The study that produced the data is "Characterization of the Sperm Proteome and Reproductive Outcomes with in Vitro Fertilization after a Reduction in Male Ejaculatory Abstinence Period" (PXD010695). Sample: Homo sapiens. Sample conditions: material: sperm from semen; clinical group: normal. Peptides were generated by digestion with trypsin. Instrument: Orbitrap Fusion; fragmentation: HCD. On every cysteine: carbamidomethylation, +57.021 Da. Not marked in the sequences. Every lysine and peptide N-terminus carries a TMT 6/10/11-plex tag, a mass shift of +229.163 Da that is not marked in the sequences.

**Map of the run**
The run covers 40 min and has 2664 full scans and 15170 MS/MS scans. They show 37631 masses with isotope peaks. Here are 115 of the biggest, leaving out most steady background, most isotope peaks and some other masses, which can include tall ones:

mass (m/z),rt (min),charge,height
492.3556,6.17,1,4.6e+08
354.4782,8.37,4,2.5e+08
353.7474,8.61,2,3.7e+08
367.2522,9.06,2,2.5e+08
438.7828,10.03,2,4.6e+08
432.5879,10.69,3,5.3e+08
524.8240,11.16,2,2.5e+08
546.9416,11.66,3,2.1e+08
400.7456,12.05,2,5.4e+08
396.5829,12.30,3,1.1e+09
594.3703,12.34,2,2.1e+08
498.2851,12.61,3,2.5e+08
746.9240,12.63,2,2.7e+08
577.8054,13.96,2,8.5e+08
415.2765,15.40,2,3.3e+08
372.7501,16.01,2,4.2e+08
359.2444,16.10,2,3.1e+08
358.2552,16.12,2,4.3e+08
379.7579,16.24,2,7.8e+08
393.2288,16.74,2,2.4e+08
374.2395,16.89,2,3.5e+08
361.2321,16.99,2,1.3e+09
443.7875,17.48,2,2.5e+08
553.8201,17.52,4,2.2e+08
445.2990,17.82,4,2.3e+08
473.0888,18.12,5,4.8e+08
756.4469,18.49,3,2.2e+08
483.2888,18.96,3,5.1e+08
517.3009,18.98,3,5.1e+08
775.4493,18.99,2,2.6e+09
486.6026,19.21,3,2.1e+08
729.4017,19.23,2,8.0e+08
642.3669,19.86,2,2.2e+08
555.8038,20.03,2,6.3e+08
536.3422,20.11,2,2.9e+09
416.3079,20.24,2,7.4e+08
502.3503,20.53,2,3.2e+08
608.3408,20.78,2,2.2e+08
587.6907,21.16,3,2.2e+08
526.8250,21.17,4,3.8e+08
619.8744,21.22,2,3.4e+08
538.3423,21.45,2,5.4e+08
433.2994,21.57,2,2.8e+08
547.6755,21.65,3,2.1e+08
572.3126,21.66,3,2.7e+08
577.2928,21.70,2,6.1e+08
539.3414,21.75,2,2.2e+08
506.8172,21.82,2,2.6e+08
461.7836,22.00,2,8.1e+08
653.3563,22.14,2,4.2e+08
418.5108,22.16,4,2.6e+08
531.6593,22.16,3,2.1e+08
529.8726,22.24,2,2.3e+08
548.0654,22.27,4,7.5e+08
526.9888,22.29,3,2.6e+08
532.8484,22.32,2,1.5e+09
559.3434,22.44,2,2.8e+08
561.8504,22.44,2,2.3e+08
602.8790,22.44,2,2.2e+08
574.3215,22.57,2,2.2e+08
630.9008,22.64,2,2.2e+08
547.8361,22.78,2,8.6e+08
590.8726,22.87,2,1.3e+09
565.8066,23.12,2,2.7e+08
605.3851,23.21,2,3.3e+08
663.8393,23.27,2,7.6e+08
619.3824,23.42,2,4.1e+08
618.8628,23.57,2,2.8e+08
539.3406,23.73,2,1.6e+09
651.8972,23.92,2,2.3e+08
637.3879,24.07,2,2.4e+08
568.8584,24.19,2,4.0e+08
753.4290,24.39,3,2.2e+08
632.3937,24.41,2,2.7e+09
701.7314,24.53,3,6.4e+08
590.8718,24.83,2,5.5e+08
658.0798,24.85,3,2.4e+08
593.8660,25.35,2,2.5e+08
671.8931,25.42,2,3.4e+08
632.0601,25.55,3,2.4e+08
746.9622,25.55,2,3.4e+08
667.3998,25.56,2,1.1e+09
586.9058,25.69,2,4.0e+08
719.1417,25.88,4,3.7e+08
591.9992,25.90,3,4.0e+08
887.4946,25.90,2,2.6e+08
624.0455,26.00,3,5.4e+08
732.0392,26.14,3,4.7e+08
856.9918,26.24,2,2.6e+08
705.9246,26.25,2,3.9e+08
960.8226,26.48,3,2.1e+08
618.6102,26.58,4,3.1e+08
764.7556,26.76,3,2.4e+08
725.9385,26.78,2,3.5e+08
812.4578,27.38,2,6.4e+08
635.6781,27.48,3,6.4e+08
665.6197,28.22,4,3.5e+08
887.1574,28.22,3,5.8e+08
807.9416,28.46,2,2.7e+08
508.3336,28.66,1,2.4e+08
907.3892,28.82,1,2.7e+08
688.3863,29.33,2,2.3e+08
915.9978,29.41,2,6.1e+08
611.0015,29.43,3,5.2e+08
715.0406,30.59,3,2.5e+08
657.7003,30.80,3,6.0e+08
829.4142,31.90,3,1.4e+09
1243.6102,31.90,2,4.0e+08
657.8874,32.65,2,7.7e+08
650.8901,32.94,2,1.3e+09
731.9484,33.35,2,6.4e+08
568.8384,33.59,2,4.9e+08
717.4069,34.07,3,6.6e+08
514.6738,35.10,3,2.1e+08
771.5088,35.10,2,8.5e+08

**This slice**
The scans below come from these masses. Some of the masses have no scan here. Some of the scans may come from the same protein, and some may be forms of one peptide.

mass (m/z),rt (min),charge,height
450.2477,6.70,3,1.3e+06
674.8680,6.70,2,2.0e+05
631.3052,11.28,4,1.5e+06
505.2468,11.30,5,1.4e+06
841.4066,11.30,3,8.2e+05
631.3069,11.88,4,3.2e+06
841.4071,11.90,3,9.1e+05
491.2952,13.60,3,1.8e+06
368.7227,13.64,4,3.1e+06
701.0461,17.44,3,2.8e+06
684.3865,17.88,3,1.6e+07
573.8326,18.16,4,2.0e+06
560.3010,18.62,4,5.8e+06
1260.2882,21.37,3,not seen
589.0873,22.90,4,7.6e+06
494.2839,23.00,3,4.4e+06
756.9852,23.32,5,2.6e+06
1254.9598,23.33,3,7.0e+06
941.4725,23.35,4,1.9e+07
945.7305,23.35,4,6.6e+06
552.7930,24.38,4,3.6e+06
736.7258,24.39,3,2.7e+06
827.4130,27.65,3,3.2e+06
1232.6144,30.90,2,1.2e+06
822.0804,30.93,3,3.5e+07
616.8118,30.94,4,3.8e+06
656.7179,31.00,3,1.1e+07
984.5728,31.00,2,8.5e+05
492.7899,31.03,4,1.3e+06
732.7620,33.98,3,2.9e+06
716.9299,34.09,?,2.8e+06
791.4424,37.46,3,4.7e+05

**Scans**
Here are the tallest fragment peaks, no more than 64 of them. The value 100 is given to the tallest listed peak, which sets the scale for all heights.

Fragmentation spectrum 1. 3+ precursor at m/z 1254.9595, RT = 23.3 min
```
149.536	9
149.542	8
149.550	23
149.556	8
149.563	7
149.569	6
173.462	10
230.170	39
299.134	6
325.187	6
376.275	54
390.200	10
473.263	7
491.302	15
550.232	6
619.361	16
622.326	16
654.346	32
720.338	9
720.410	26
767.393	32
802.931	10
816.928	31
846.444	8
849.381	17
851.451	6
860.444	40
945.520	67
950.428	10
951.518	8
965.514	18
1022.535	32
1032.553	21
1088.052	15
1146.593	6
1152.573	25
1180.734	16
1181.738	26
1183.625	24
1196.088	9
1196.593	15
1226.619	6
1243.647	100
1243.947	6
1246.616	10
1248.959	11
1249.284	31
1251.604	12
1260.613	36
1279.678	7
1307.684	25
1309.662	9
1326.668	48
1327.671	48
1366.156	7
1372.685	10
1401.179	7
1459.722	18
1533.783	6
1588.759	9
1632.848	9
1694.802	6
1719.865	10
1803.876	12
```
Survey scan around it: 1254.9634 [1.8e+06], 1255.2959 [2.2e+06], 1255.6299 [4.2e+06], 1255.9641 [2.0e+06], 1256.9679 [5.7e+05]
Candidates:
* CCGLETKPEVSPLNMESEPNSPQTQDK | high, 99%
Fragment matches:
intact tag	230.170
int(PNS)	299.134
int(PLN)	325.187
y1+	376.275
b1+	390.200
y6++	473.263
y2+	491.302
b2+	550.232
y3+	619.361
y9++	622.326
b7++	654.346
b4+	720.338
y4+	720.410
b9++	767.393
b10++	816.928
b5+	849.381
b11++	860.444
y6+	945.520
b6+	950.428
b13++	965.514
b14++	1022.535
y7+	1032.553
b15++	1088.052
y8+	1146.593
b16++	1152.573
b17++	1196.088
b17++ M+1	1196.593
y9-NH3+	1226.619
y9+	1243.647
prec-H2O+++	1248.959
prec-NH3+++	1249.284
b18-H2O++	1251.604
b18++	1260.613
b7+	1307.684
b20++	1366.156
y10+	1372.685
y11+	1459.722
b9+	1533.783
y12+	1588.759
b10+	1632.848
b11+	1719.865

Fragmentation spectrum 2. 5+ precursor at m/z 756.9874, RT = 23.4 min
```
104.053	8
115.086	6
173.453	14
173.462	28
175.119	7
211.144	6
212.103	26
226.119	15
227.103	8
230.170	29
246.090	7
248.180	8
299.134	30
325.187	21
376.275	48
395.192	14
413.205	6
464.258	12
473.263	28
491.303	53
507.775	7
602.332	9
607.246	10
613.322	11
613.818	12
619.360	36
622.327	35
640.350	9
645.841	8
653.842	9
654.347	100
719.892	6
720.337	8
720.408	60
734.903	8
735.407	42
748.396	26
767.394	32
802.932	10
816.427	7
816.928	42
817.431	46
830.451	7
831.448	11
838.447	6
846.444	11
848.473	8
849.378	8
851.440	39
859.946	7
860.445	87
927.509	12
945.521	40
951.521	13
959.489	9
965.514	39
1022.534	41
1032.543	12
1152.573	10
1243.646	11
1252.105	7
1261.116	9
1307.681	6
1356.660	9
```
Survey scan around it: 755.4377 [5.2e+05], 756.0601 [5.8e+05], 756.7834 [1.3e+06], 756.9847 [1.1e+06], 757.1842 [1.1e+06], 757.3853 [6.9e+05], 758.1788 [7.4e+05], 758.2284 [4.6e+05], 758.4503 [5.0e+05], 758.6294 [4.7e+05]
Candidates:
* CCGLETKPEVSPLNM[Oxidation]ESEPNSPQTQDK picked at isotope +2 | fairly high, 90%
Fragment matches:
imm(M)	104.053
int(PL)	211.144
int(PN)	212.103
int(PQ)	226.119
int(PE)	227.103
intact tag	230.170
int(PNS)	299.134
int(PLN)	325.187
y1+	376.275
int(PEVS)	413.205
y6-H2O++	464.258
y6++	473.263
y2+	491.303
y7-H2O++	507.775
y3-NH3+	602.332
b3+	607.246
y9-H2O++	613.322
y9-NH3++	613.818
y3+	619.360
y9++	622.327
b7++	654.347
b4+	720.337
y4+	720.408
b9++	767.394
b10++	816.928
b10++ M+1	817.431
y5-H2O+	830.451
y5-NH3+	831.448
y5+	848.473
b5+	849.378
b11-H2O++	851.440
b11++	860.445
y6-H2O+	927.509
y6+	945.521
b13++	965.514
b14++	1022.534
y7+	1032.543
y9+	1243.646
b7+	1307.681

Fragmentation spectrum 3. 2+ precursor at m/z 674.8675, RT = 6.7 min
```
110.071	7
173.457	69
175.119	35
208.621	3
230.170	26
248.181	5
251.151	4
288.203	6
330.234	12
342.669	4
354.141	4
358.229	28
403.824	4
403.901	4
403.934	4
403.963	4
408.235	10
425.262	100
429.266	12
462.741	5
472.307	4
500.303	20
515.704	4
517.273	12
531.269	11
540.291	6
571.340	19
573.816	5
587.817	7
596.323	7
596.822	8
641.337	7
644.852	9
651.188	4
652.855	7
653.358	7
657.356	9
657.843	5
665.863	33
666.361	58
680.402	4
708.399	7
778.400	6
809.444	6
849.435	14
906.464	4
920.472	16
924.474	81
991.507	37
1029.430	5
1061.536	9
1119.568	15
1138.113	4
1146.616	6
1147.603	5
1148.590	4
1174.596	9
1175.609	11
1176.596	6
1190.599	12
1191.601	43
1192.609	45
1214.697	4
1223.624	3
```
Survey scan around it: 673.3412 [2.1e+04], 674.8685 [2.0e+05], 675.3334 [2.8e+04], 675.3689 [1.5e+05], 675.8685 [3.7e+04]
Candidates:
* QAAAHTDHLR | high, 99%
Fragment matches:
imm(H)	110.071
y1+	175.119
intact tag	230.170
int(HL)	251.151
y2+	288.203
a1+	330.234
int(HTD)	354.141
b1+	358.229
y3-NH3+	408.235
y3+	425.262
b2+	429.266
b7++	462.741
a3+	472.307
b3+	500.303
b8++	531.269
y4+	540.291
b4+	571.340
b9++	587.817
y5+	641.337
prec-H2O++	665.863
prec-NH3++	666.361
a5+	680.402
b5+	708.399
y6+	778.400
b6+	809.444
y7+	849.435
b7-H2O+	906.464
y8+	920.472
b7+	924.474
y9+	991.507
b8+	1061.536

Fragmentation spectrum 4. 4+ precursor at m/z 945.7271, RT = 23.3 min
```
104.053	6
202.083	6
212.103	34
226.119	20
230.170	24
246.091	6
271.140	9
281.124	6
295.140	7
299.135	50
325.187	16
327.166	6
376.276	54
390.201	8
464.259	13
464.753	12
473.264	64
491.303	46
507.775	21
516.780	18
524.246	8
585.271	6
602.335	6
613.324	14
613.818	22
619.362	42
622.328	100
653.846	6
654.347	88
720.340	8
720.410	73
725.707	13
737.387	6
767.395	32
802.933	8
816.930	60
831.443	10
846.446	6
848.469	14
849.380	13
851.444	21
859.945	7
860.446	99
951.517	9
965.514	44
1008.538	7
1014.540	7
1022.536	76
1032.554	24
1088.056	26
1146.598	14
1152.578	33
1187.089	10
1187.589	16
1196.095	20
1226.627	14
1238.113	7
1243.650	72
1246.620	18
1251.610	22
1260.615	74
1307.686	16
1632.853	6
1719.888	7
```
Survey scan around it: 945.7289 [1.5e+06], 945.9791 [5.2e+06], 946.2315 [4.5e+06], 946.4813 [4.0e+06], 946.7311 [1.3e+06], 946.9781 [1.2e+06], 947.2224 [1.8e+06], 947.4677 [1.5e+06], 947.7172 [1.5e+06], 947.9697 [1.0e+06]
Candidates:
* CCGLETKPEVSPLNM[Oxidation]ESEPNSPQTQDK picked at isotope +1 | fairly high, 85%
* CCGLETKPEVSPLNMESEP[Oxidation]NSPQTQDK picked at isotope +1 | very low, 5%
Fragment matches for the first candidate:
imm(M)	104.053
int(NS)	202.083
int(PN)	212.103
int(PQ)	226.119
intact tag	230.170
int(PNS-H2O)	281.124
int(PNS)	299.135
int(PLN)	325.187
int(PQT)	327.166
y1+	376.276
b1+	390.201
y6-H2O++	464.259
y6-NH3++	464.753
y6++	473.264
y2+	491.303
y7-H2O++	507.775
y7++	516.780
int(PNSPQ)	524.246
y3-NH3+	602.335
y9-H2O++	613.324
y9-NH3++	613.818
y3+	619.362
y9++	622.328
b7++	654.347
b4+	720.340
y4+	720.410
b9++	767.395
b10++	816.930
y5-NH3+	831.443
y5+	848.469
b5+	849.380
b11-H2O++	851.444
b11++	860.446
b13++	965.514
y7-H2O+	1014.540
b14++	1022.536
y7+	1032.554
y8+	1146.598
y9-NH3+	1226.627
y9+	1243.650
b7+	1307.686
b10+	1632.853
b11+	1719.888

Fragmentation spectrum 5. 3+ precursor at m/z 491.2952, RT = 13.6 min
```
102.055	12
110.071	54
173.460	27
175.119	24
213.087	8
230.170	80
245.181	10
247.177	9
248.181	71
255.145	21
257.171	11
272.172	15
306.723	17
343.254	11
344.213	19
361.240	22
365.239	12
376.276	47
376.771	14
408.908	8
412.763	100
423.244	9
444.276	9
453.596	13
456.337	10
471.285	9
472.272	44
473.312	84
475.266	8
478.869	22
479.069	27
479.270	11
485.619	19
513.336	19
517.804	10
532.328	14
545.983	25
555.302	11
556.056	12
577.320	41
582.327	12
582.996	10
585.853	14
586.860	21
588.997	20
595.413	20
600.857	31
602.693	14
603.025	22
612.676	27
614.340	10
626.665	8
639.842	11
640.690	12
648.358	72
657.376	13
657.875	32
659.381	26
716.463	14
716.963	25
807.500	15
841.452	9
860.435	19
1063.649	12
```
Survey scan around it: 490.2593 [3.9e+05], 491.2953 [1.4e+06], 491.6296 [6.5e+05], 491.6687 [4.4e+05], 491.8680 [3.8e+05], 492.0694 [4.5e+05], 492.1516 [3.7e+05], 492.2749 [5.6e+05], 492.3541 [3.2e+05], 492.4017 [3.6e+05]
Candidates:
* LLRPDAPAHPR | high, 99%
Fragment matches:
imm(H)	110.071
y1+	175.119
intact tag	230.170
y2-NH3+	255.145
y2+	272.172
b3++	306.723
b1+	343.254
b5++	412.763
b2+	456.337
prec-NH3+++	485.619
b8++	532.328
y5+	577.320
b3-NH3+	595.413
b9++	600.857
y6+	648.358
b5-NH3+	807.500
y8+	860.435
b8+	1063.649

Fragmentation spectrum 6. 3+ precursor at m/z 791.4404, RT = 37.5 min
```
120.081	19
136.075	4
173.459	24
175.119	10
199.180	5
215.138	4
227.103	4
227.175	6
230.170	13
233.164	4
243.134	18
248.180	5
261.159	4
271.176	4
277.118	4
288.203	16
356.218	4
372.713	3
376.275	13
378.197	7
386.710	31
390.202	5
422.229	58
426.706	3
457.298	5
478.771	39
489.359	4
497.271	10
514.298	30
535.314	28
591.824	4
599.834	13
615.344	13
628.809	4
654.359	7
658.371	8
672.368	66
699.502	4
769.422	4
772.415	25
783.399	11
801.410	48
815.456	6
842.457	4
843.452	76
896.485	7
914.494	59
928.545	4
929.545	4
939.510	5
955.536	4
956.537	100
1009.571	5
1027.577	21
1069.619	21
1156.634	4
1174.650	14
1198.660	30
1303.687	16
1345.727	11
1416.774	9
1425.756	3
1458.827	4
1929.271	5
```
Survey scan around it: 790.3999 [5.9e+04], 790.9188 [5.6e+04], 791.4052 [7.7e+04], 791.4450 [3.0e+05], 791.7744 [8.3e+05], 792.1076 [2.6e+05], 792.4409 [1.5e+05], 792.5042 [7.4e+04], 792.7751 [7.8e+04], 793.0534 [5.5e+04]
Candidates:
* LNSNNALIEFLLEGTPEIR | high, 99%
Fragment matches:
imm(F)	120.081
y1+	175.119
int(LI-CO)	199.180
int(IE-CO)	215.138
int(PE)	227.103
int(LI)	227.175
intact tag	230.170
int(FL-CO)	233.164
int(IE)	243.134
int(FL)	261.159
y2-NH3+	271.176
int(EF)	277.118
y2+	288.203
int(LIE)	356.218
int(IEF)	390.202
b2+	457.298
y4-NH3+	497.271
y4+	514.298
y5+	615.344
y6-H2O+	654.359
b4+	658.371
y6+	672.368
b5+	772.415
y7-H2O+	783.399
y7+	801.410
a6+	815.456
b6+	843.452
y8-H2O+	896.485
y8+	914.494
a7+	928.545
a7+ M+1	929.545
b7-NH3+	939.510
b7+	956.537
y9-H2O+	1009.571
y9+	1027.577
b8+	1069.619
y10-H2O+	1156.634
y10+	1174.650
b9+	1198.660
y11+	1303.687
b10+	1345.727
y12+	1416.774
b11+	1458.827

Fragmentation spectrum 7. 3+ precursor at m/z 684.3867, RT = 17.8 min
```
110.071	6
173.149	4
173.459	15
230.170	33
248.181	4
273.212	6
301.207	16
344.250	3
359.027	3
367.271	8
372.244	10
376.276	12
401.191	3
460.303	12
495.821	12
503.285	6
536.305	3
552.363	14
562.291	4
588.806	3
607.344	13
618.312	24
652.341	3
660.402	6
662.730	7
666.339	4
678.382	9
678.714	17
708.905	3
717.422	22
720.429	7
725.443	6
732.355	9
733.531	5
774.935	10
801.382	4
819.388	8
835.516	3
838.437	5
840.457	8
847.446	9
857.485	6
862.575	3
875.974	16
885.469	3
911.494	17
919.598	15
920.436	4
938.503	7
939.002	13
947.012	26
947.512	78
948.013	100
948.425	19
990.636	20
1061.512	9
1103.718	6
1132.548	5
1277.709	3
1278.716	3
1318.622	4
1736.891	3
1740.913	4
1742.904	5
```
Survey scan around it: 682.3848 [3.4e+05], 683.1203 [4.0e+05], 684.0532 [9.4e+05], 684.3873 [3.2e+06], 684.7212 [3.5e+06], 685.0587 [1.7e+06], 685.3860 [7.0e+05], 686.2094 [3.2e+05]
Candidates:
* AAMDNSEIAGEKK | high, 99%
Fragment matches:
intact tag	230.170
a1+	273.212
b1+	301.207
a2+	344.250
y2++	367.271
b2+	372.244
y1+	376.276
y4++	460.303
y5++	495.821
b3+	503.285
y6++	552.363
b4+	618.312
y8++	660.402
prec-H2O+++	678.382
prec-NH3+++	678.714
y9-NH3++	708.905
y9++	717.422
b5+	732.355
y2+	733.531
y10++	774.935
b6-H2O+	801.382
b6+	819.388
b12++	838.437
y11++	840.457
y3+	862.575
y12++	875.974
y4+	919.598
a7+	920.436
b7+	948.425
y5+	990.636
b8+	1061.512
y6+	1103.718
b9+	1132.548
b11+	1318.622

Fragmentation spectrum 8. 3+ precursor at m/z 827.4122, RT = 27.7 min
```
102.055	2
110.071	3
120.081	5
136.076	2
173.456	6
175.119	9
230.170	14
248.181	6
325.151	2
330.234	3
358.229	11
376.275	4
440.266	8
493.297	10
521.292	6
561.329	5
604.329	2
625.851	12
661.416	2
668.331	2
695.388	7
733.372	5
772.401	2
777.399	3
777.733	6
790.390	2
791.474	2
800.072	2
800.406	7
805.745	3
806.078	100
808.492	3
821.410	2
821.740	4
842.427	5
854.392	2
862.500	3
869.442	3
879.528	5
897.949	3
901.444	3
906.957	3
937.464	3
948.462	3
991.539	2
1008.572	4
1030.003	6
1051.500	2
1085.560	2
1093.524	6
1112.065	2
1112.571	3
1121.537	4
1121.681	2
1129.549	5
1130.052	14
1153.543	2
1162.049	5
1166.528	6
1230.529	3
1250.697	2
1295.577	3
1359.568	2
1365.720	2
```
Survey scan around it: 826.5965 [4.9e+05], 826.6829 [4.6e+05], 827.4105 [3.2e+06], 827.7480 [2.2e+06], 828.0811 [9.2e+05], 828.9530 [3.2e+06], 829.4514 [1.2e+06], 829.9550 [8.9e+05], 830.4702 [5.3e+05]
Candidates:
* QYM[Oxidation]EGFNDELEAFKER | high, 99%
Fragment matches:
imm(E)	102.055
imm(F)	120.081
imm(Y)	136.076
y1+	175.119
intact tag	230.170
a1+	330.234
b1+	358.229
y5++	440.266
a2+	493.297
b2+	521.292
y7++	561.329
b3-CH4SO+	604.329
y8++	625.851
y3+	661.416
b3+	668.331
b4-CH4SO+	733.372
b5-CH4SO+	790.390
prec-CH4SO+++	806.078
y4+	808.492
prec-H2O+++	821.410
prec-NH3+++	821.740
y12++	842.427
b5+	854.392
y5-NH3+	862.500
y5+	879.528
y13-H2O++	897.949
y13++	906.957
b6-CH4SO+	937.464
y6-NH3+	991.539
y6+	1008.572
b7-CH4SO+	1051.500
b15++	1153.543
b8-CH4SO+	1166.528
b8+	1230.529
y8+	1250.697
b9-CH4SO+	1295.577
b9+	1359.568
y9+	1365.720

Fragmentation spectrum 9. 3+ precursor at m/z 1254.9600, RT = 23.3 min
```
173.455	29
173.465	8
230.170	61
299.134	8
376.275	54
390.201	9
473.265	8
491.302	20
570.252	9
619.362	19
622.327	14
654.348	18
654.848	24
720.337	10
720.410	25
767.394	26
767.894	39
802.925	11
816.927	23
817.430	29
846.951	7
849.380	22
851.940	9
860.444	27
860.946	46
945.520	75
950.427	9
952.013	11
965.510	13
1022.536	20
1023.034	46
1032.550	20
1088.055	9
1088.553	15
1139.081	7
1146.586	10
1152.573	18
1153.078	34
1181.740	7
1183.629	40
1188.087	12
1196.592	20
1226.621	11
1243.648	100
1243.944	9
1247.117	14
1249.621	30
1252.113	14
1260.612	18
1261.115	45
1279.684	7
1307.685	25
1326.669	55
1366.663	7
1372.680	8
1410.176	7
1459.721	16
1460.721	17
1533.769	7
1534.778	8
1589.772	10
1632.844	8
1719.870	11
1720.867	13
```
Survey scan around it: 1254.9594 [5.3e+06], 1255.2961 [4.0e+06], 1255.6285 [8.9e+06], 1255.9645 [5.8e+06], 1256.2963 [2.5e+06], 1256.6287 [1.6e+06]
The same precursor as scan 1 and at about the same time. Recurring here: scan 1's y6+, y6++, y7+, y8+, y9+, y9++, y10+ and y11+.
Candidates:
* CCGLETKPEVSPLNMESEPNSPQTQDK | high, 99%
Fragment matches:
intact tag	230.170
int(PNS)	299.134
y1+	376.275
b1+	390.201
y6++	473.265
y2+	491.302
int(PQTQD)	570.252
y3+	619.362
y9++	622.327
b7++	654.348
b7++ M+1	654.848
b4+	720.337
y4+	720.410
b9++	767.394
b9++ M+1	767.894
b10++	816.927
b10++ M+1	817.430
b5+	849.380
b11++	860.444
b11++ M+1	860.946
y6+	945.520
b6+	950.427
b13++	965.510
b14++	1022.536
b14++ M+1	1023.034
y7+	1032.550
b15++	1088.055
b15++ M+1	1088.553
y8+	1146.586
b16++	1152.573
b16++ M+1	1153.078
y9-NH3+	1226.621
y9+	1243.648
b18++	1260.612
b18++ M+1	1261.115
a7+	1279.684
b7+	1307.685
y10+	1372.680
y11+	1459.721
y11+ M+1	1460.721
b9+	1533.769
b9+ M+1	1534.778
b10+	1632.844
b11+	1719.870
b11+ M+1	1720.867

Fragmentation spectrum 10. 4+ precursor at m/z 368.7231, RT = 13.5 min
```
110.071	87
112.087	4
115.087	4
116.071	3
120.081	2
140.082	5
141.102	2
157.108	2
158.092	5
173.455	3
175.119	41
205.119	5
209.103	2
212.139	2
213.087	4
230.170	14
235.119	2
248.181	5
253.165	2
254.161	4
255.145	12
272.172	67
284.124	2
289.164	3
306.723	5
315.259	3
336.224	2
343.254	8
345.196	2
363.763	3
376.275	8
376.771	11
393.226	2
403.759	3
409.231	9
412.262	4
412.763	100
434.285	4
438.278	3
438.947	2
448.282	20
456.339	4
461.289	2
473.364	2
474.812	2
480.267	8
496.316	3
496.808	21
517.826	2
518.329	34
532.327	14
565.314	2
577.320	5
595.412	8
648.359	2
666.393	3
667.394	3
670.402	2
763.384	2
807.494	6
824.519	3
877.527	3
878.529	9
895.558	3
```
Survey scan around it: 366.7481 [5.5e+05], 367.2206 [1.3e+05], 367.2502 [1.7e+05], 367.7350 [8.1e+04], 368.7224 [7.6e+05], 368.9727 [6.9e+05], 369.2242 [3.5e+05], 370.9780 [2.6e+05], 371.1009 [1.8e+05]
Same neutral mass as scan 5, at another charge and at about the same time. The peaks in common include scan 5's b2+, b3++, b5++, b8++, y1+, y2+, y5+ and y6+.
Candidates:
* LLRPDAPAHPR | high, 99%
Fragment matches:
imm(H)	110.071
imm(R-NH3)	112.087
y1-H2O+	157.108
y1-NH3+	158.092
y1+	175.119
y3++	205.119
int(AH)	209.103
int(PD)	213.087
intact tag	230.170
int(HP)	235.119
y2-H2O+	254.161
y2-NH3+	255.145
y2+	272.172
int(PDA)	284.124
y5++	289.164
b3++	306.723
a1+	315.259
b1+	343.254
b5-H2O++	403.759
y3+	409.231
b5++	412.763
b6++	448.282
b2+	456.339
y4+	480.267
b7++	496.808
b8++	532.327
y10++	565.314
y5+	577.320
b3-NH3+	595.412
y6+	648.359
y7+	763.384
b5-NH3+	807.494
b5+	824.519
b6-NH3+	878.529
b6+	895.558

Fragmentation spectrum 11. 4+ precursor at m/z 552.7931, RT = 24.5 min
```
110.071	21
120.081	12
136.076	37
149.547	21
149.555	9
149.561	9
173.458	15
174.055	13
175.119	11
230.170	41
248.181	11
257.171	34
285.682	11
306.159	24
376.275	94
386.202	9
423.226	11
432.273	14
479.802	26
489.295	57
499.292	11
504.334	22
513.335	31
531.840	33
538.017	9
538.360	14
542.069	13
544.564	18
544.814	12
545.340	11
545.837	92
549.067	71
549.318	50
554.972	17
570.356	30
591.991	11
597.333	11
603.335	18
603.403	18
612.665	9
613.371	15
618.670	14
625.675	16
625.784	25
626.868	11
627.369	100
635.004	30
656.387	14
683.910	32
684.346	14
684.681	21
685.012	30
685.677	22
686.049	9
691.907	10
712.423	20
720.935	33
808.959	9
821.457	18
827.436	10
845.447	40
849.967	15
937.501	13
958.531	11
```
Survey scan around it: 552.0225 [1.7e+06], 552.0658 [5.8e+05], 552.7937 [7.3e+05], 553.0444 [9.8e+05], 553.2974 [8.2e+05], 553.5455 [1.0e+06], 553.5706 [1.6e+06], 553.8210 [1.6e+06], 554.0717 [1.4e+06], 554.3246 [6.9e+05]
Candidates:
* KIEEVRDAMENEMR | fairly high, 90%
Fragment matches:
y1+	175.119
intact tag	230.170
y2+	306.159
b4++	479.802
b11+++	591.991
y10++	625.784
b12+++	635.004
b7-NH3++	656.387
b8-NH3++	691.907
b10-H2O++	821.457

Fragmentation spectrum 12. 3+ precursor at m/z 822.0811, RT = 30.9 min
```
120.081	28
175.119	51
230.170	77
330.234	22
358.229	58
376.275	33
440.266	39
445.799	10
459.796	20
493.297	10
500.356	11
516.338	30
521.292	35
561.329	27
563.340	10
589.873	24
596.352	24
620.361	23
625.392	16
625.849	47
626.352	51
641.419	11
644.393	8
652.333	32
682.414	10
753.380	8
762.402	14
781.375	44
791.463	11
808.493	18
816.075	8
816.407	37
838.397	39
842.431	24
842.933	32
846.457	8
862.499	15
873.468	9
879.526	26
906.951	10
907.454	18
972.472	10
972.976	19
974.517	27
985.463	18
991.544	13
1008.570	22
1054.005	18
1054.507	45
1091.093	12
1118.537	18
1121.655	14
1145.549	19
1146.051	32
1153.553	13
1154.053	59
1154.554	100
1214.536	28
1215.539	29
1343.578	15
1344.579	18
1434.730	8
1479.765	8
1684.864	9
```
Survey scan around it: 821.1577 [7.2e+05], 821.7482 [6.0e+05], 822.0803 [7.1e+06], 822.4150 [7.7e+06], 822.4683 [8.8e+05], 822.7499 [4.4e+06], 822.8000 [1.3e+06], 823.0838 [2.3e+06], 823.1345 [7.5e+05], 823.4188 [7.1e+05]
Against scan 8, this peptide measures about 15.99 Da lighter. The peaks in common include scan 8's y4+, y5+, y5++, y6+, y7++, y8++, y12++ and y13++. Moved by the same mass, divided by the ion's charge: that scan's b3+ to 652.333, b5+ to 838.397, b8+ to 1214.536, b9+ to 1343.578, b15++ to 1145.549.
Candidates:
* QYMEGFNDELEAFKER | high, 99%
Fragment matches:
imm(F)	120.081
y1+	175.119
intact tag	230.170
a1+	330.234
b1+	358.229
y5++	440.266
a2+	493.297
b2+	521.292
y7++	561.329
y8++	625.849
y8++ M+1	626.352
y3-NH3+	644.393
b3+	652.333
a4+	753.380
b4+	781.375
y4-NH3+	791.463
y4+	808.493
prec-H2O+++	816.075
prec-NH3+++	816.407
b5+	838.397
y12++	842.431
y12++ M+1	842.933
y5-NH3+	862.499
y5+	879.526
y13++	906.951
y13++ M+1	907.454
y14++	972.472
y14++ M+1	972.976
b6+	985.463
y6-NH3+	991.544
y6+	1008.570
y15++	1054.005
y15++ M+1	1054.507
y7+	1121.655
b15++	1145.549
b15++ M+1	1146.051
b8+	1214.536
b8+ M+1	1215.539
b9+	1343.578
b9+ M+1	1344.579
y10+	1479.765

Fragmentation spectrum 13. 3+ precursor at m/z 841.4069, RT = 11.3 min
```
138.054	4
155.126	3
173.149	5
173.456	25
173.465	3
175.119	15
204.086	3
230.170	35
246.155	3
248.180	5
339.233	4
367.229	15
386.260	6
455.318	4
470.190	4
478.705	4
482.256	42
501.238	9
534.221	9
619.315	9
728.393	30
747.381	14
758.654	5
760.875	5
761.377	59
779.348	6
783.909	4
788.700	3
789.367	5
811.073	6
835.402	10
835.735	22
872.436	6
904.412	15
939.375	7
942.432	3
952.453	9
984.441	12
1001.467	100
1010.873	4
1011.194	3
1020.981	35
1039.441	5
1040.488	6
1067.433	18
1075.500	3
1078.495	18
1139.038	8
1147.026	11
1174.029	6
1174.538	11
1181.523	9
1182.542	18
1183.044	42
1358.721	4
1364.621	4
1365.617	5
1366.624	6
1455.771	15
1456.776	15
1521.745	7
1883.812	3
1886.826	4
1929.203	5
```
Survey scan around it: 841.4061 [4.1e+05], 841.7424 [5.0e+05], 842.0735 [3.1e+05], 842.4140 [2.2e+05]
Candidates:
* HN[Deamidated]HCCQPKPPCCIQAR | high, 99%
Fragment matches:
y1+	175.119
intact tag	230.170
y2+	246.155
a1+	339.233
b1+	367.229
int(PK)	455.318
b5++	470.190
b2+	482.256
y8++	501.238
b6++	534.221
b3+	619.315
y10++	728.393
b8++	761.377
b4+	779.348
y11-NH3++	783.909
prec-H2O+++	835.402
prec-NH3+++	835.735
y12++	872.436
y7+	904.412
b5+	939.375
y13++	952.453
y8-NH3+	984.441
y8+	1001.467
y14++	1020.981
a6+	1039.441
b6+	1067.433
y15++	1078.495
b14++	1139.038
y9+	1358.721
y10+	1455.771
y10+ M+1	1456.776
b8+	1521.745

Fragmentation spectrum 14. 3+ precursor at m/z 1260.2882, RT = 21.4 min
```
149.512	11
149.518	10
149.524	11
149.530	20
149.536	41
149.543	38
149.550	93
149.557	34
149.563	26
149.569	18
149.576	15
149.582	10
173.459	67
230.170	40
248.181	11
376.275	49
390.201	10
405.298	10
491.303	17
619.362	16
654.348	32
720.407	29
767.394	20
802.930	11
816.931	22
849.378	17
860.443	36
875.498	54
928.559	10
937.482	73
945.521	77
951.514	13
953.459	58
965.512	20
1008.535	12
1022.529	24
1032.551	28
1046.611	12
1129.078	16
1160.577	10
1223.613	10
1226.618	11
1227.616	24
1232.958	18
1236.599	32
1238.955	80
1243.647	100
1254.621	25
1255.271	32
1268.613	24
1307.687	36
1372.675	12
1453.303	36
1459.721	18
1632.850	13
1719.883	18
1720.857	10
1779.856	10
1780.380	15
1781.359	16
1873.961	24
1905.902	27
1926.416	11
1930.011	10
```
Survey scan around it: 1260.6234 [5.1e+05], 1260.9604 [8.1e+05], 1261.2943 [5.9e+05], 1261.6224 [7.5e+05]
Relative to scan 9, the neutral mass is about 15.98 Da heavier. Recurring here: that scan's y1+, y2+, y3+, y4+, y6+, y7+, y9+ and y11+. Moved by the same mass, divided by the ion's charge: that scan's b16++ to 1160.577, b18++ to 1268.613.
Candidates:
* CCGLETKPEVSPLNM[Oxidation]ESEPNSPQTQDK | high, 99%
Fragment matches:
intact tag	230.170
y1+	376.275
b1+	390.201
y2+	491.303
y3+	619.362
b7++	654.348
y4+	720.407
b9++	767.394
b10++	816.931
b5+	849.378
b11++	860.443
y6+	945.521
b13++	965.512
b14++	1022.529
y7+	1032.551
b16++	1160.577
y9-NH3+	1226.618
y20++	1236.599
prec-CH4SO+++	1238.955
y9+	1243.647
prec-NH3+++	1254.621
b18++	1268.613
b7+	1307.687
y11+	1459.721
b10+	1632.850
b11+	1719.883
b13+	1930.011

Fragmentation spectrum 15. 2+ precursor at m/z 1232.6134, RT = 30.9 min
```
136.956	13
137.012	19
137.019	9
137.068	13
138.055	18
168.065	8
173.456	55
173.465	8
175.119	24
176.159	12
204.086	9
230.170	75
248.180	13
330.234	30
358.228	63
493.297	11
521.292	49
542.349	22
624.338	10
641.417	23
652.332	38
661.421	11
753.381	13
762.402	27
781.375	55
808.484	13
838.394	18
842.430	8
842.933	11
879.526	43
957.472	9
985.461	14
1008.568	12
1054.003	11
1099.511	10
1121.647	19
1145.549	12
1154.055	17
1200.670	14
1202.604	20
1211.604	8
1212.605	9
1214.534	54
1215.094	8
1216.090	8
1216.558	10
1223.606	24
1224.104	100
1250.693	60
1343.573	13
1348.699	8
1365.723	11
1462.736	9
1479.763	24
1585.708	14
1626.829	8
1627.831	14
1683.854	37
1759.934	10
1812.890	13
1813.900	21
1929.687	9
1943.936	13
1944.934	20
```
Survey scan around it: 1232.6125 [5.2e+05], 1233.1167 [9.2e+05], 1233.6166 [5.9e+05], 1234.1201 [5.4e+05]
The same neutral mass as scan 12, at another charge and at about the same time. The peaks in common include scan 12's y1+, y4+, y5+, y6+, y7+, y10+, y12++ and y15++.
Candidates:
* QYMEGFNDELEAFKER | high, 99%
Fragment matches:
y1+	175.119
intact tag	230.170
a1+	330.234
b1+	358.228
a2+	493.297
b2+	521.292
a3+	624.338
b3+	652.332
y3+	661.421
a4+	753.381
b4+	781.375
y4+	808.484
b5+	838.394
y12++	842.430
y12++ M+1	842.933
y5+	879.526
a6+	957.472
b6+	985.461
y6+	1008.568
y15++	1054.003
b7+	1099.511
y7+	1121.647
b15++	1145.549
b8+	1214.534
prec-H2O++	1223.606
prec-NH3++	1224.104
y8+	1250.693
b9+	1343.573
y9-NH3+	1348.699
y9+	1365.723
y10-NH3+	1462.736
y10+	1479.763
b11+	1585.708
y11+	1626.829
y11+ M+1	1627.831
y12+	1683.854
y13+	1812.890
y13+ M+1	1813.900
y14+	1943.936
y14+ M+1	1944.934

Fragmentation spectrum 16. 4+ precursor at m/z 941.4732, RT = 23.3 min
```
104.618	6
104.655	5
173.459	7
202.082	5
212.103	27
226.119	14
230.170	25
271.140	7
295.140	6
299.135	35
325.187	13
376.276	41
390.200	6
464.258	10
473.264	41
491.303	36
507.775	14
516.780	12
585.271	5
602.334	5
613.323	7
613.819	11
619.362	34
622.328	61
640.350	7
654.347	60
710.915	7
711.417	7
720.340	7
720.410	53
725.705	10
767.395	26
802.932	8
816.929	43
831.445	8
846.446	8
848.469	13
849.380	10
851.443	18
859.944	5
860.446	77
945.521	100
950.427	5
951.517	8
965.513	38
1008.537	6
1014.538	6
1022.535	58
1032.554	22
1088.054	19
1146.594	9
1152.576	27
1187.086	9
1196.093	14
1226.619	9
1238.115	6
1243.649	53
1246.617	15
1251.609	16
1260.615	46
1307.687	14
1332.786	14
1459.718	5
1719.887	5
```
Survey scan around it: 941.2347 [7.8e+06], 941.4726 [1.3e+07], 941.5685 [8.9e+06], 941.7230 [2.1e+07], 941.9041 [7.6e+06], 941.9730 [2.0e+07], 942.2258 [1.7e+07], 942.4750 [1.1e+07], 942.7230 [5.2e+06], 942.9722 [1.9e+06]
Same neutral mass as scan 9, in a different charge state and at about the same time. Recurring here: scan 9's y4+, y6+, y6++, y7+, y8+, y9+, y9++ and y11+.
Candidates:
* CCGLETKPEVSPLNMESEPNSPQTQDK | high, 99%
Fragment matches:
int(NS)	202.082
int(PN)	212.103
int(PQ)	226.119
intact tag	230.170
int(PNS)	299.135
int(PLN)	325.187
y1+	376.276
b1+	390.200
y6-H2O++	464.258
y6++	473.264
y2+	491.303
y7-H2O++	507.775
y7++	516.780
int(PLNME)	585.271
y3-NH3+	602.334
y9-H2O++	613.323
y9-NH3++	613.819
y3+	619.362
y9++	622.328
b7++	654.347
b4+	720.340
y4+	720.410
b9++	767.395
b10++	816.929
y5-NH3+	831.445
y5+	848.469
b5+	849.380
b11-H2O++	851.443
b11++	860.446
y6+	945.521
b6+	950.427
b13++	965.513
y7-H2O+	1014.538
b14++	1022.535
y7+	1032.554
b15++	1088.054
y8+	1146.594
b16++	1152.576
b17-H2O++	1187.086
b17++	1196.093
y9-NH3+	1226.619
y9+	1243.649
b18-H2O++	1251.609
b18++	1260.615
b7+	1307.687
y11+	1459.718
b11+	1719.887

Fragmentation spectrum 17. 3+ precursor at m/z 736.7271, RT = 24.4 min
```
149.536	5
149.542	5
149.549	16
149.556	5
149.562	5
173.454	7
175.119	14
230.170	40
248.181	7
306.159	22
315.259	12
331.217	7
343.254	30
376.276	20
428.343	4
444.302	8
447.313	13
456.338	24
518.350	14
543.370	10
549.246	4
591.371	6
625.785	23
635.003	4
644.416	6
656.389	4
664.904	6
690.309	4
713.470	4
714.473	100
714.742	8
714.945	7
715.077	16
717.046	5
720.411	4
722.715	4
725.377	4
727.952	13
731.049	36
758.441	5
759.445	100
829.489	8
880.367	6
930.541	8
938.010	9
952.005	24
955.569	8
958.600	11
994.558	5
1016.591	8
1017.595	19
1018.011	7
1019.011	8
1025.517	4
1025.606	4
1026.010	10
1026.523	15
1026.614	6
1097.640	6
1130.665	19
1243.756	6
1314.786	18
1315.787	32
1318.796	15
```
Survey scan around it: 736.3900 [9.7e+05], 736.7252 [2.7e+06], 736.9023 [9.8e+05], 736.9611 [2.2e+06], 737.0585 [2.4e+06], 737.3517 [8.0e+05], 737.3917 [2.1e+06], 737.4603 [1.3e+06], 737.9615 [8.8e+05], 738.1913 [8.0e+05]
Same neutral mass as scan 11, at another charge and at about the same time. Recurring here: scan 11's y1+, y2+ and y10++.
Candidates:
* KIEEVRDAMENEMR | fairly high, 90%
Fragment matches:
y1+	175.119
intact tag	230.170
y2+	306.159
y4+	549.246
y10++	625.785
b7-NH3++	656.389
b7++	664.904
y11++	690.309
prec-NH3+++	731.049
y7+	880.367
b12++	952.005
b4+	958.600
Probable co-eluting peptide: LLSTDPVAAK (2+, m/z 736.96): y1+ 376.276, y2+ 447.313, b2+ 456.338, y3+ 518.350, b3+ 543.370, b4+ 644.416, y5+ 714.473, b5+ 759.445, y7+ 930.541, b7+ 955.569, b9+ 1097.640, y9+ 1130.665

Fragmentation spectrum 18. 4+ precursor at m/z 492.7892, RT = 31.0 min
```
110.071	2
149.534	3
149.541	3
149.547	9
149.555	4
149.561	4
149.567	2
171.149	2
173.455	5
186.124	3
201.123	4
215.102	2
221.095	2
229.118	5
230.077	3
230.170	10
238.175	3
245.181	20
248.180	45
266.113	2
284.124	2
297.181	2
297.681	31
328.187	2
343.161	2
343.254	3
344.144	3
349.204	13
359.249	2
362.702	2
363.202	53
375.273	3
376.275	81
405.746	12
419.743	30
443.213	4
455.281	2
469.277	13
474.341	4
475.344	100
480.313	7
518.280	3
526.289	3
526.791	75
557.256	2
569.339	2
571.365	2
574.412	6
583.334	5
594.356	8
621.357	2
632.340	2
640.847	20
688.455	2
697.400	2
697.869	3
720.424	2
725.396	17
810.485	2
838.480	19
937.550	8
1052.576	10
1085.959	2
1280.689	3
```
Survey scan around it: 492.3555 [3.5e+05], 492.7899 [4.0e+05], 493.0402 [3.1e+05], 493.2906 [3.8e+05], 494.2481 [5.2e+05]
Candidates:
* LHNMIVDLDNVVK | high, 99%
Fragment matches:
imm(H)	110.071
int(DL-CO)	201.123
int(VD)	215.102
int(DL)	229.118
int(DN)	230.077
intact tag	230.170
y2++	238.175
b3++	297.681
int(IVD)	328.187
int(LDN)	343.161
b1+	343.254
int(DLD)	344.144
y1-NH3+	359.249
b4++	363.202
y1+	376.275
b5++	419.743
int(VDLD)	443.213
b6++	469.277
y2+	475.344
b2+	480.313
b7-NH3++	518.280
b7++	526.791
y3+	574.412
b8++	583.334
b3+	594.356
b9++	640.847
y4+	688.455
a4+	697.400
b10++	697.869
b4+	725.396
a5+	810.485
b5+	838.480
b6+	937.550
b7+	1052.576
b9+	1280.689

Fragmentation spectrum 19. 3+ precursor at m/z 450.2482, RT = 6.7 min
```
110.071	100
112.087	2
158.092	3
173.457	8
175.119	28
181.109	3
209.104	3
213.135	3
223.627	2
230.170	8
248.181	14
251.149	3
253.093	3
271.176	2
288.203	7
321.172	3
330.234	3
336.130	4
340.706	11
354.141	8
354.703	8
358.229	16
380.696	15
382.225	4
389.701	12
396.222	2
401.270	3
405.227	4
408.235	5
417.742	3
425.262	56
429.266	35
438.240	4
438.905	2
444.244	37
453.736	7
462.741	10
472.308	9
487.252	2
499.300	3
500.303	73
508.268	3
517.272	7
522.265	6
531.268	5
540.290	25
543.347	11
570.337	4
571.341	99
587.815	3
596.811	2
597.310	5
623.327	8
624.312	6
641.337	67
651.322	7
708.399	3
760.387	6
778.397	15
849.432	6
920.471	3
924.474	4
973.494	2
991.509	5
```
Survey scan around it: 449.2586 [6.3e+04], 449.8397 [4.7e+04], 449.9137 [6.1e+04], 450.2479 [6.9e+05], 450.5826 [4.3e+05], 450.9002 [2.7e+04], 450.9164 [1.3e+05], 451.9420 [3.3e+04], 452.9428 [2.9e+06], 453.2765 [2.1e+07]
Same neutral mass as scan 3, in a different charge state and at about the same time. Shared peaks include that scan's y2+, y3+, y4+, y5+, y6+, y7+, y8+ and y9+.
Candidates:
* QAAAHTDHLR | high, 99%
Fragment matches:
imm(H)	110.071
imm(R-NH3)	112.087
y1-NH3+	158.092
y1+	175.119
int(AH-CO)	181.109
int(AH)	209.104
y3++	213.135
intact tag	230.170
int(HL)	251.149
int(DH)	253.093
y2-NH3+	271.176
y2+	288.203
y5++	321.172
a1+	330.234
int(HTD-H2O)	336.130
int(HTD)	354.141
b5++	354.703
b1+	358.229
y6-H2O++	380.696
y6++	389.701
b6-H2O++	396.222
a2+	401.270
b6++	405.227
y3-NH3+	408.235
y3+	425.262
b2+	429.266
prec-H2O+++	444.244
b7-H2O++	453.736
b7++	462.741
a3+	472.308
y9-H2O++	487.252
b3+	500.303
b8-H2O++	522.265
b8++	531.268
y4+	540.290
a4+	543.347
b4+	571.341
b9++	587.815
y5-H2O+	623.327
y5-NH3+	624.312
y5+	641.337
b5+	708.399
y6-H2O+	760.387
y6+	778.397
y7+	849.432
y8+	920.471
b7+	924.474
y9-H2O+	973.494
y9+	991.509

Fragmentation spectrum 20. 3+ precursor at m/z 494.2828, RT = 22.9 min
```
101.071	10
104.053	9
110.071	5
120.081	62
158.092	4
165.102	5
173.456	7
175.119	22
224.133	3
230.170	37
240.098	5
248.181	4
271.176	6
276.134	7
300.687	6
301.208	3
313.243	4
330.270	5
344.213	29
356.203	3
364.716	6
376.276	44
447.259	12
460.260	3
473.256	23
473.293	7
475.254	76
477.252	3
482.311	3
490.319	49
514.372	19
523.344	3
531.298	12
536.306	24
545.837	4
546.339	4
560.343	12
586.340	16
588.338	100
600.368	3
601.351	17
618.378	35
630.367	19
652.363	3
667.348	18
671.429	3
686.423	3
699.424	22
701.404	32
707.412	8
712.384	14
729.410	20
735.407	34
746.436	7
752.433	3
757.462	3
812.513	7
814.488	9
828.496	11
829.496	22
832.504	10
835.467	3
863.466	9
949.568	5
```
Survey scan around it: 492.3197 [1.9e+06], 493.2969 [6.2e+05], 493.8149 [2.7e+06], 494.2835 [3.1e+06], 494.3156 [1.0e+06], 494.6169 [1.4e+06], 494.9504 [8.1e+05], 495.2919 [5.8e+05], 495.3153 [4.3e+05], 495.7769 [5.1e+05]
Candidates:
* NMLFQQNK | high, 99%
Fragment matches:
imm(Q)	101.071
imm(M)	104.053
imm(F)	120.081
intact tag	230.170
int(FQ)	276.134
b1+	344.213
y1+	376.276
y5++	447.259
y2-NH3+	473.293
b2+	475.254
y2+	490.319
a3+	560.343
b3+	588.338
y3-H2O+	600.368
y3-NH3+	601.351
y3+	618.378
a4+	707.412
y4-NH3+	729.410
b4+	735.407
y4+	746.436
a5+	835.467
b5+	863.466

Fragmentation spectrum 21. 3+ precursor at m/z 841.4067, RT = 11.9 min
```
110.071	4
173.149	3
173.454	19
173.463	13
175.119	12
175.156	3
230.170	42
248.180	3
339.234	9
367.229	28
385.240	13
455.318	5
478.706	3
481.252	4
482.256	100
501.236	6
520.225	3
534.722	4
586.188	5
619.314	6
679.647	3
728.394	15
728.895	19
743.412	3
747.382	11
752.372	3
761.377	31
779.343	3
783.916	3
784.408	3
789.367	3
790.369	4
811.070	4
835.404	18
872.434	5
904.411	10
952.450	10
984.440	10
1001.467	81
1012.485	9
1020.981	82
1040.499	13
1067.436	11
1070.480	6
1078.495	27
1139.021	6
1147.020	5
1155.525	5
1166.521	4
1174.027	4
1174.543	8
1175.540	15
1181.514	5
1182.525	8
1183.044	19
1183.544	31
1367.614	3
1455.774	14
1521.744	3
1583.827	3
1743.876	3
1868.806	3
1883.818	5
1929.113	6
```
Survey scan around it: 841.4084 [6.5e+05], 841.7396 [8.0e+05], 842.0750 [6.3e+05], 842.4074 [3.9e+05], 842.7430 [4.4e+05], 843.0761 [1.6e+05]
The same precursor as scan 13. Shared peaks include scan 13's y8+, y8++, y10+, y10++, y12++, y13++, y14++ and y15++.
Candidates:
* HN[Deamidated]HCCQPKPPCCIQAR | high, 99%
Fragment matches:
imm(H)	110.071
y1+	175.119
intact tag	230.170
a1+	339.234
b1+	367.229
int(PK)	455.318
b2+	482.256
y8++	501.236
int(HCCQ)	586.188
b3+	619.314
y10++	728.394
y10++ M+1	728.895
int(CQPK)	743.412
b8-H2O++	752.372
b8++	761.377
b4+	779.343
y11-NH3++	783.916
prec-H2O+++	835.404
y12++	872.434
y7+	904.411
y13++	952.450
y8-NH3+	984.440
y8+	1001.467
y14++	1020.981
b6+	1067.436
y15++	1078.495
b14++	1139.021
b15++	1174.543
y10+	1455.774
b8+	1521.744
y11+	1583.827
y12+	1743.876

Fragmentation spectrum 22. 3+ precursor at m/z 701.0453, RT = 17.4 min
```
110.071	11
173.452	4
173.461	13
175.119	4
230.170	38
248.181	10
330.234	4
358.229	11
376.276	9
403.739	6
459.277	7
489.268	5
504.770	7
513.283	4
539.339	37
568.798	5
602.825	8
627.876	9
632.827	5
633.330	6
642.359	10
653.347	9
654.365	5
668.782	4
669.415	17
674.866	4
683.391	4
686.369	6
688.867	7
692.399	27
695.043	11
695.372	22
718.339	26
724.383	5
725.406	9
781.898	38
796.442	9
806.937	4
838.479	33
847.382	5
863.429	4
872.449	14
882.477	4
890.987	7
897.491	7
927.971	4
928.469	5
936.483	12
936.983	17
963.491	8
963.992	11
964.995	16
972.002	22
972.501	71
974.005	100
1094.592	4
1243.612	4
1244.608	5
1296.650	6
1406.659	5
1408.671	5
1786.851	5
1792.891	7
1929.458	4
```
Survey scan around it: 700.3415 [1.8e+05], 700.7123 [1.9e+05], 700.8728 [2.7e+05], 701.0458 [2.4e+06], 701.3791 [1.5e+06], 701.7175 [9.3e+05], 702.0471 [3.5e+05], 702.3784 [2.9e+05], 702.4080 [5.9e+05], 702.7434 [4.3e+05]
Candidates:
* QMNDEKTAADYK | high, 99%
Fragment matches:
intact tag	230.170
a1+	330.234
b1+	358.229
y1+	376.276
b2+	489.268
y2+	539.339
b6++	602.825
y7++	627.876
b7++	653.347
y3+	654.365
y8-H2O++	683.391
b8++	688.867
y8++	692.399
prec-H2O+++	695.043
prec-NH3+++	695.372
b4+	718.339
b9++	724.383
y4+	725.406
b10++	781.898
y5+	796.442
y10++	806.937
b5+	847.382
b11++	863.429
y11++	872.449
y6+	897.491

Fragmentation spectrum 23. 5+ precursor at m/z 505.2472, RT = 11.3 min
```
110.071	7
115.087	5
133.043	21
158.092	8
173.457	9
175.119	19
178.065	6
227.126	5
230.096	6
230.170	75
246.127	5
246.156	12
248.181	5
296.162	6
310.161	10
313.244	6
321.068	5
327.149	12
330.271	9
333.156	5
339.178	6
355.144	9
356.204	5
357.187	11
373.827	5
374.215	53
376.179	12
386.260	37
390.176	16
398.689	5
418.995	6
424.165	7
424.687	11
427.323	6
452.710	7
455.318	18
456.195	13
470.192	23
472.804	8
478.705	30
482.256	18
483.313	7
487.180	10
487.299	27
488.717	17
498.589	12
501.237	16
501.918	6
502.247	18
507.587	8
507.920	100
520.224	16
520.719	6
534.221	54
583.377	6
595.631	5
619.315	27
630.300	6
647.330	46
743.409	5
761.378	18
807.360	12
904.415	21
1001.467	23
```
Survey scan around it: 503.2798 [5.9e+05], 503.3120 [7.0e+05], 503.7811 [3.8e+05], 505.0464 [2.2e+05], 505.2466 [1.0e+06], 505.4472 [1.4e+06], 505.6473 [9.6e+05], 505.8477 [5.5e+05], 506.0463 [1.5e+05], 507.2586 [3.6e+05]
Same neutral mass as scan 13, in a different charge state and at about the same time. Recurring here: scan 13's b5++, b6++, b8++, y1+, y2+, y7+, y8+ and y8++.
Candidates:
* HN[Deamidated]HCCQPKPPCCIQAR | high, 98%
Fragment matches:
imm(H)	110.071
imm(C(cam))	133.043
y1-NH3+	158.092
y1+	175.119
intact tag	230.170
y2+	246.156
b3++	310.161
int(CC)	321.068
int(PPC)	355.144
y3-H2O+	356.204
y3-NH3+	357.187
y3+	374.215
b4++	390.176
int(PK-CO)	427.323
y7++	452.710
int(PK)	455.318
b5++	470.192
b2+	482.256
y4+	487.299
y8++	501.237
b8+++	507.920
b6++	534.221
int(QPK)	583.377
b3+	619.315
y5-NH3+	630.300
y5+	647.330
int(CQPK)	743.409
b8++	761.378
y6+	807.360
y7+	904.415
y8+	1001.467

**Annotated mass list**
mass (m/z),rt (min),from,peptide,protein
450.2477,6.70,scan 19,QAAAHTDHLR,IMMT
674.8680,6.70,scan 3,QAAAHTDHLR,IMMT
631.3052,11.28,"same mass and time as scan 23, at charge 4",HN[Deamidated]HCCQPKPPCCIQAR,SMCP
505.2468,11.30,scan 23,HN[Deamidated]HCCQPKPPCCIQAR,SMCP
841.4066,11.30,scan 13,HN[Deamidated]HCCQPKPPCCIQAR,SMCP
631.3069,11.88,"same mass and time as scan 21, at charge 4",HN[Deamidated]HCCQPKPPCCIQAR,SMCP
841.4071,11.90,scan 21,HN[Deamidated]HCCQPKPPCCIQAR,SMCP
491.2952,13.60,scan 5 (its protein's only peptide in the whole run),LLRPDAPAHPR,CFC1B (or a close relative) (rests on one peptide)
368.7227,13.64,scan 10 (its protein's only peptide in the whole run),LLRPDAPAHPR,CFC1B (or a close relative) (rests on one peptide)
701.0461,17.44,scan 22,QMNDEKTAADYK,NEDD8
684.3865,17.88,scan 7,AAMDNSEIAGEKK,IMMT
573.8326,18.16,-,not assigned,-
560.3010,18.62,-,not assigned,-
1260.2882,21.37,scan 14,CCGLETKPEVSPLNM[Oxidation]ESEPNSPQTQDK,SMCP
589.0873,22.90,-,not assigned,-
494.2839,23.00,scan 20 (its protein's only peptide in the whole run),NMLFQQNK,ACSBG2 (rests on one peptide)
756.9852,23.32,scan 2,CCGLETKPEVSPLNM[Oxidation]ESEPNSPQTQDK picked at isotope +2,SMCP
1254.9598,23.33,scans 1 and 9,CCGLETKPEVSPLNMESEPNSPQTQDK,SMCP
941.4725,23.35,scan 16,CCGLETKPEVSPLNMESEPNSPQTQDK,SMCP
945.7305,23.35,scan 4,CCGLETKPEVSPLNM[Oxidation]ESEPNSPQTQDK picked at isotope +1 (site uncertain),SMCP
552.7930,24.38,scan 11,KIEEVRDAMENEMR,IMMT
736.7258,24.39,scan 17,KIEEVRDAMENEMR,IMMT
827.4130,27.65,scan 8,QYM[Oxidation]EGFNDELEAFKER,CDC37
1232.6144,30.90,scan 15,QYMEGFNDELEAFKER,CDC37
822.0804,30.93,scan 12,QYMEGFNDELEAFKER,CDC37
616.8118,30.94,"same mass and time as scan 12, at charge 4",QYMEGFNDELEAFKER,CDC37
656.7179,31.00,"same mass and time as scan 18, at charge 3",LHNMIVDLDNVVK,IMMT
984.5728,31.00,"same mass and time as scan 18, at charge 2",LHNMIVDLDNVVK,IMMT
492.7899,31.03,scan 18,LHNMIVDLDNVVK,IMMT
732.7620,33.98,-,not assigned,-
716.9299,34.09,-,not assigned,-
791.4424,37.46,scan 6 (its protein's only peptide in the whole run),LNSNNALIEFLLEGTPEIR,COG3 (rests on one peptide)

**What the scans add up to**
- Scans 1, 2, 4, 9, 13, 14, 16, 21 and 23: 2 peptides of Sperm mitochondrial-associated cysteine-rich protein (SMCP, P49901). These scans cover residues 55-97 of its 116 residues.
- Scans 3, 7, 11, 17, 18 and 19: 4 peptides of MICOS complex subunit MIC60 (IMMT, Q16891). These scans cover residues 258-270, 331-343, 467-480 and 486-495 of its 758 residues.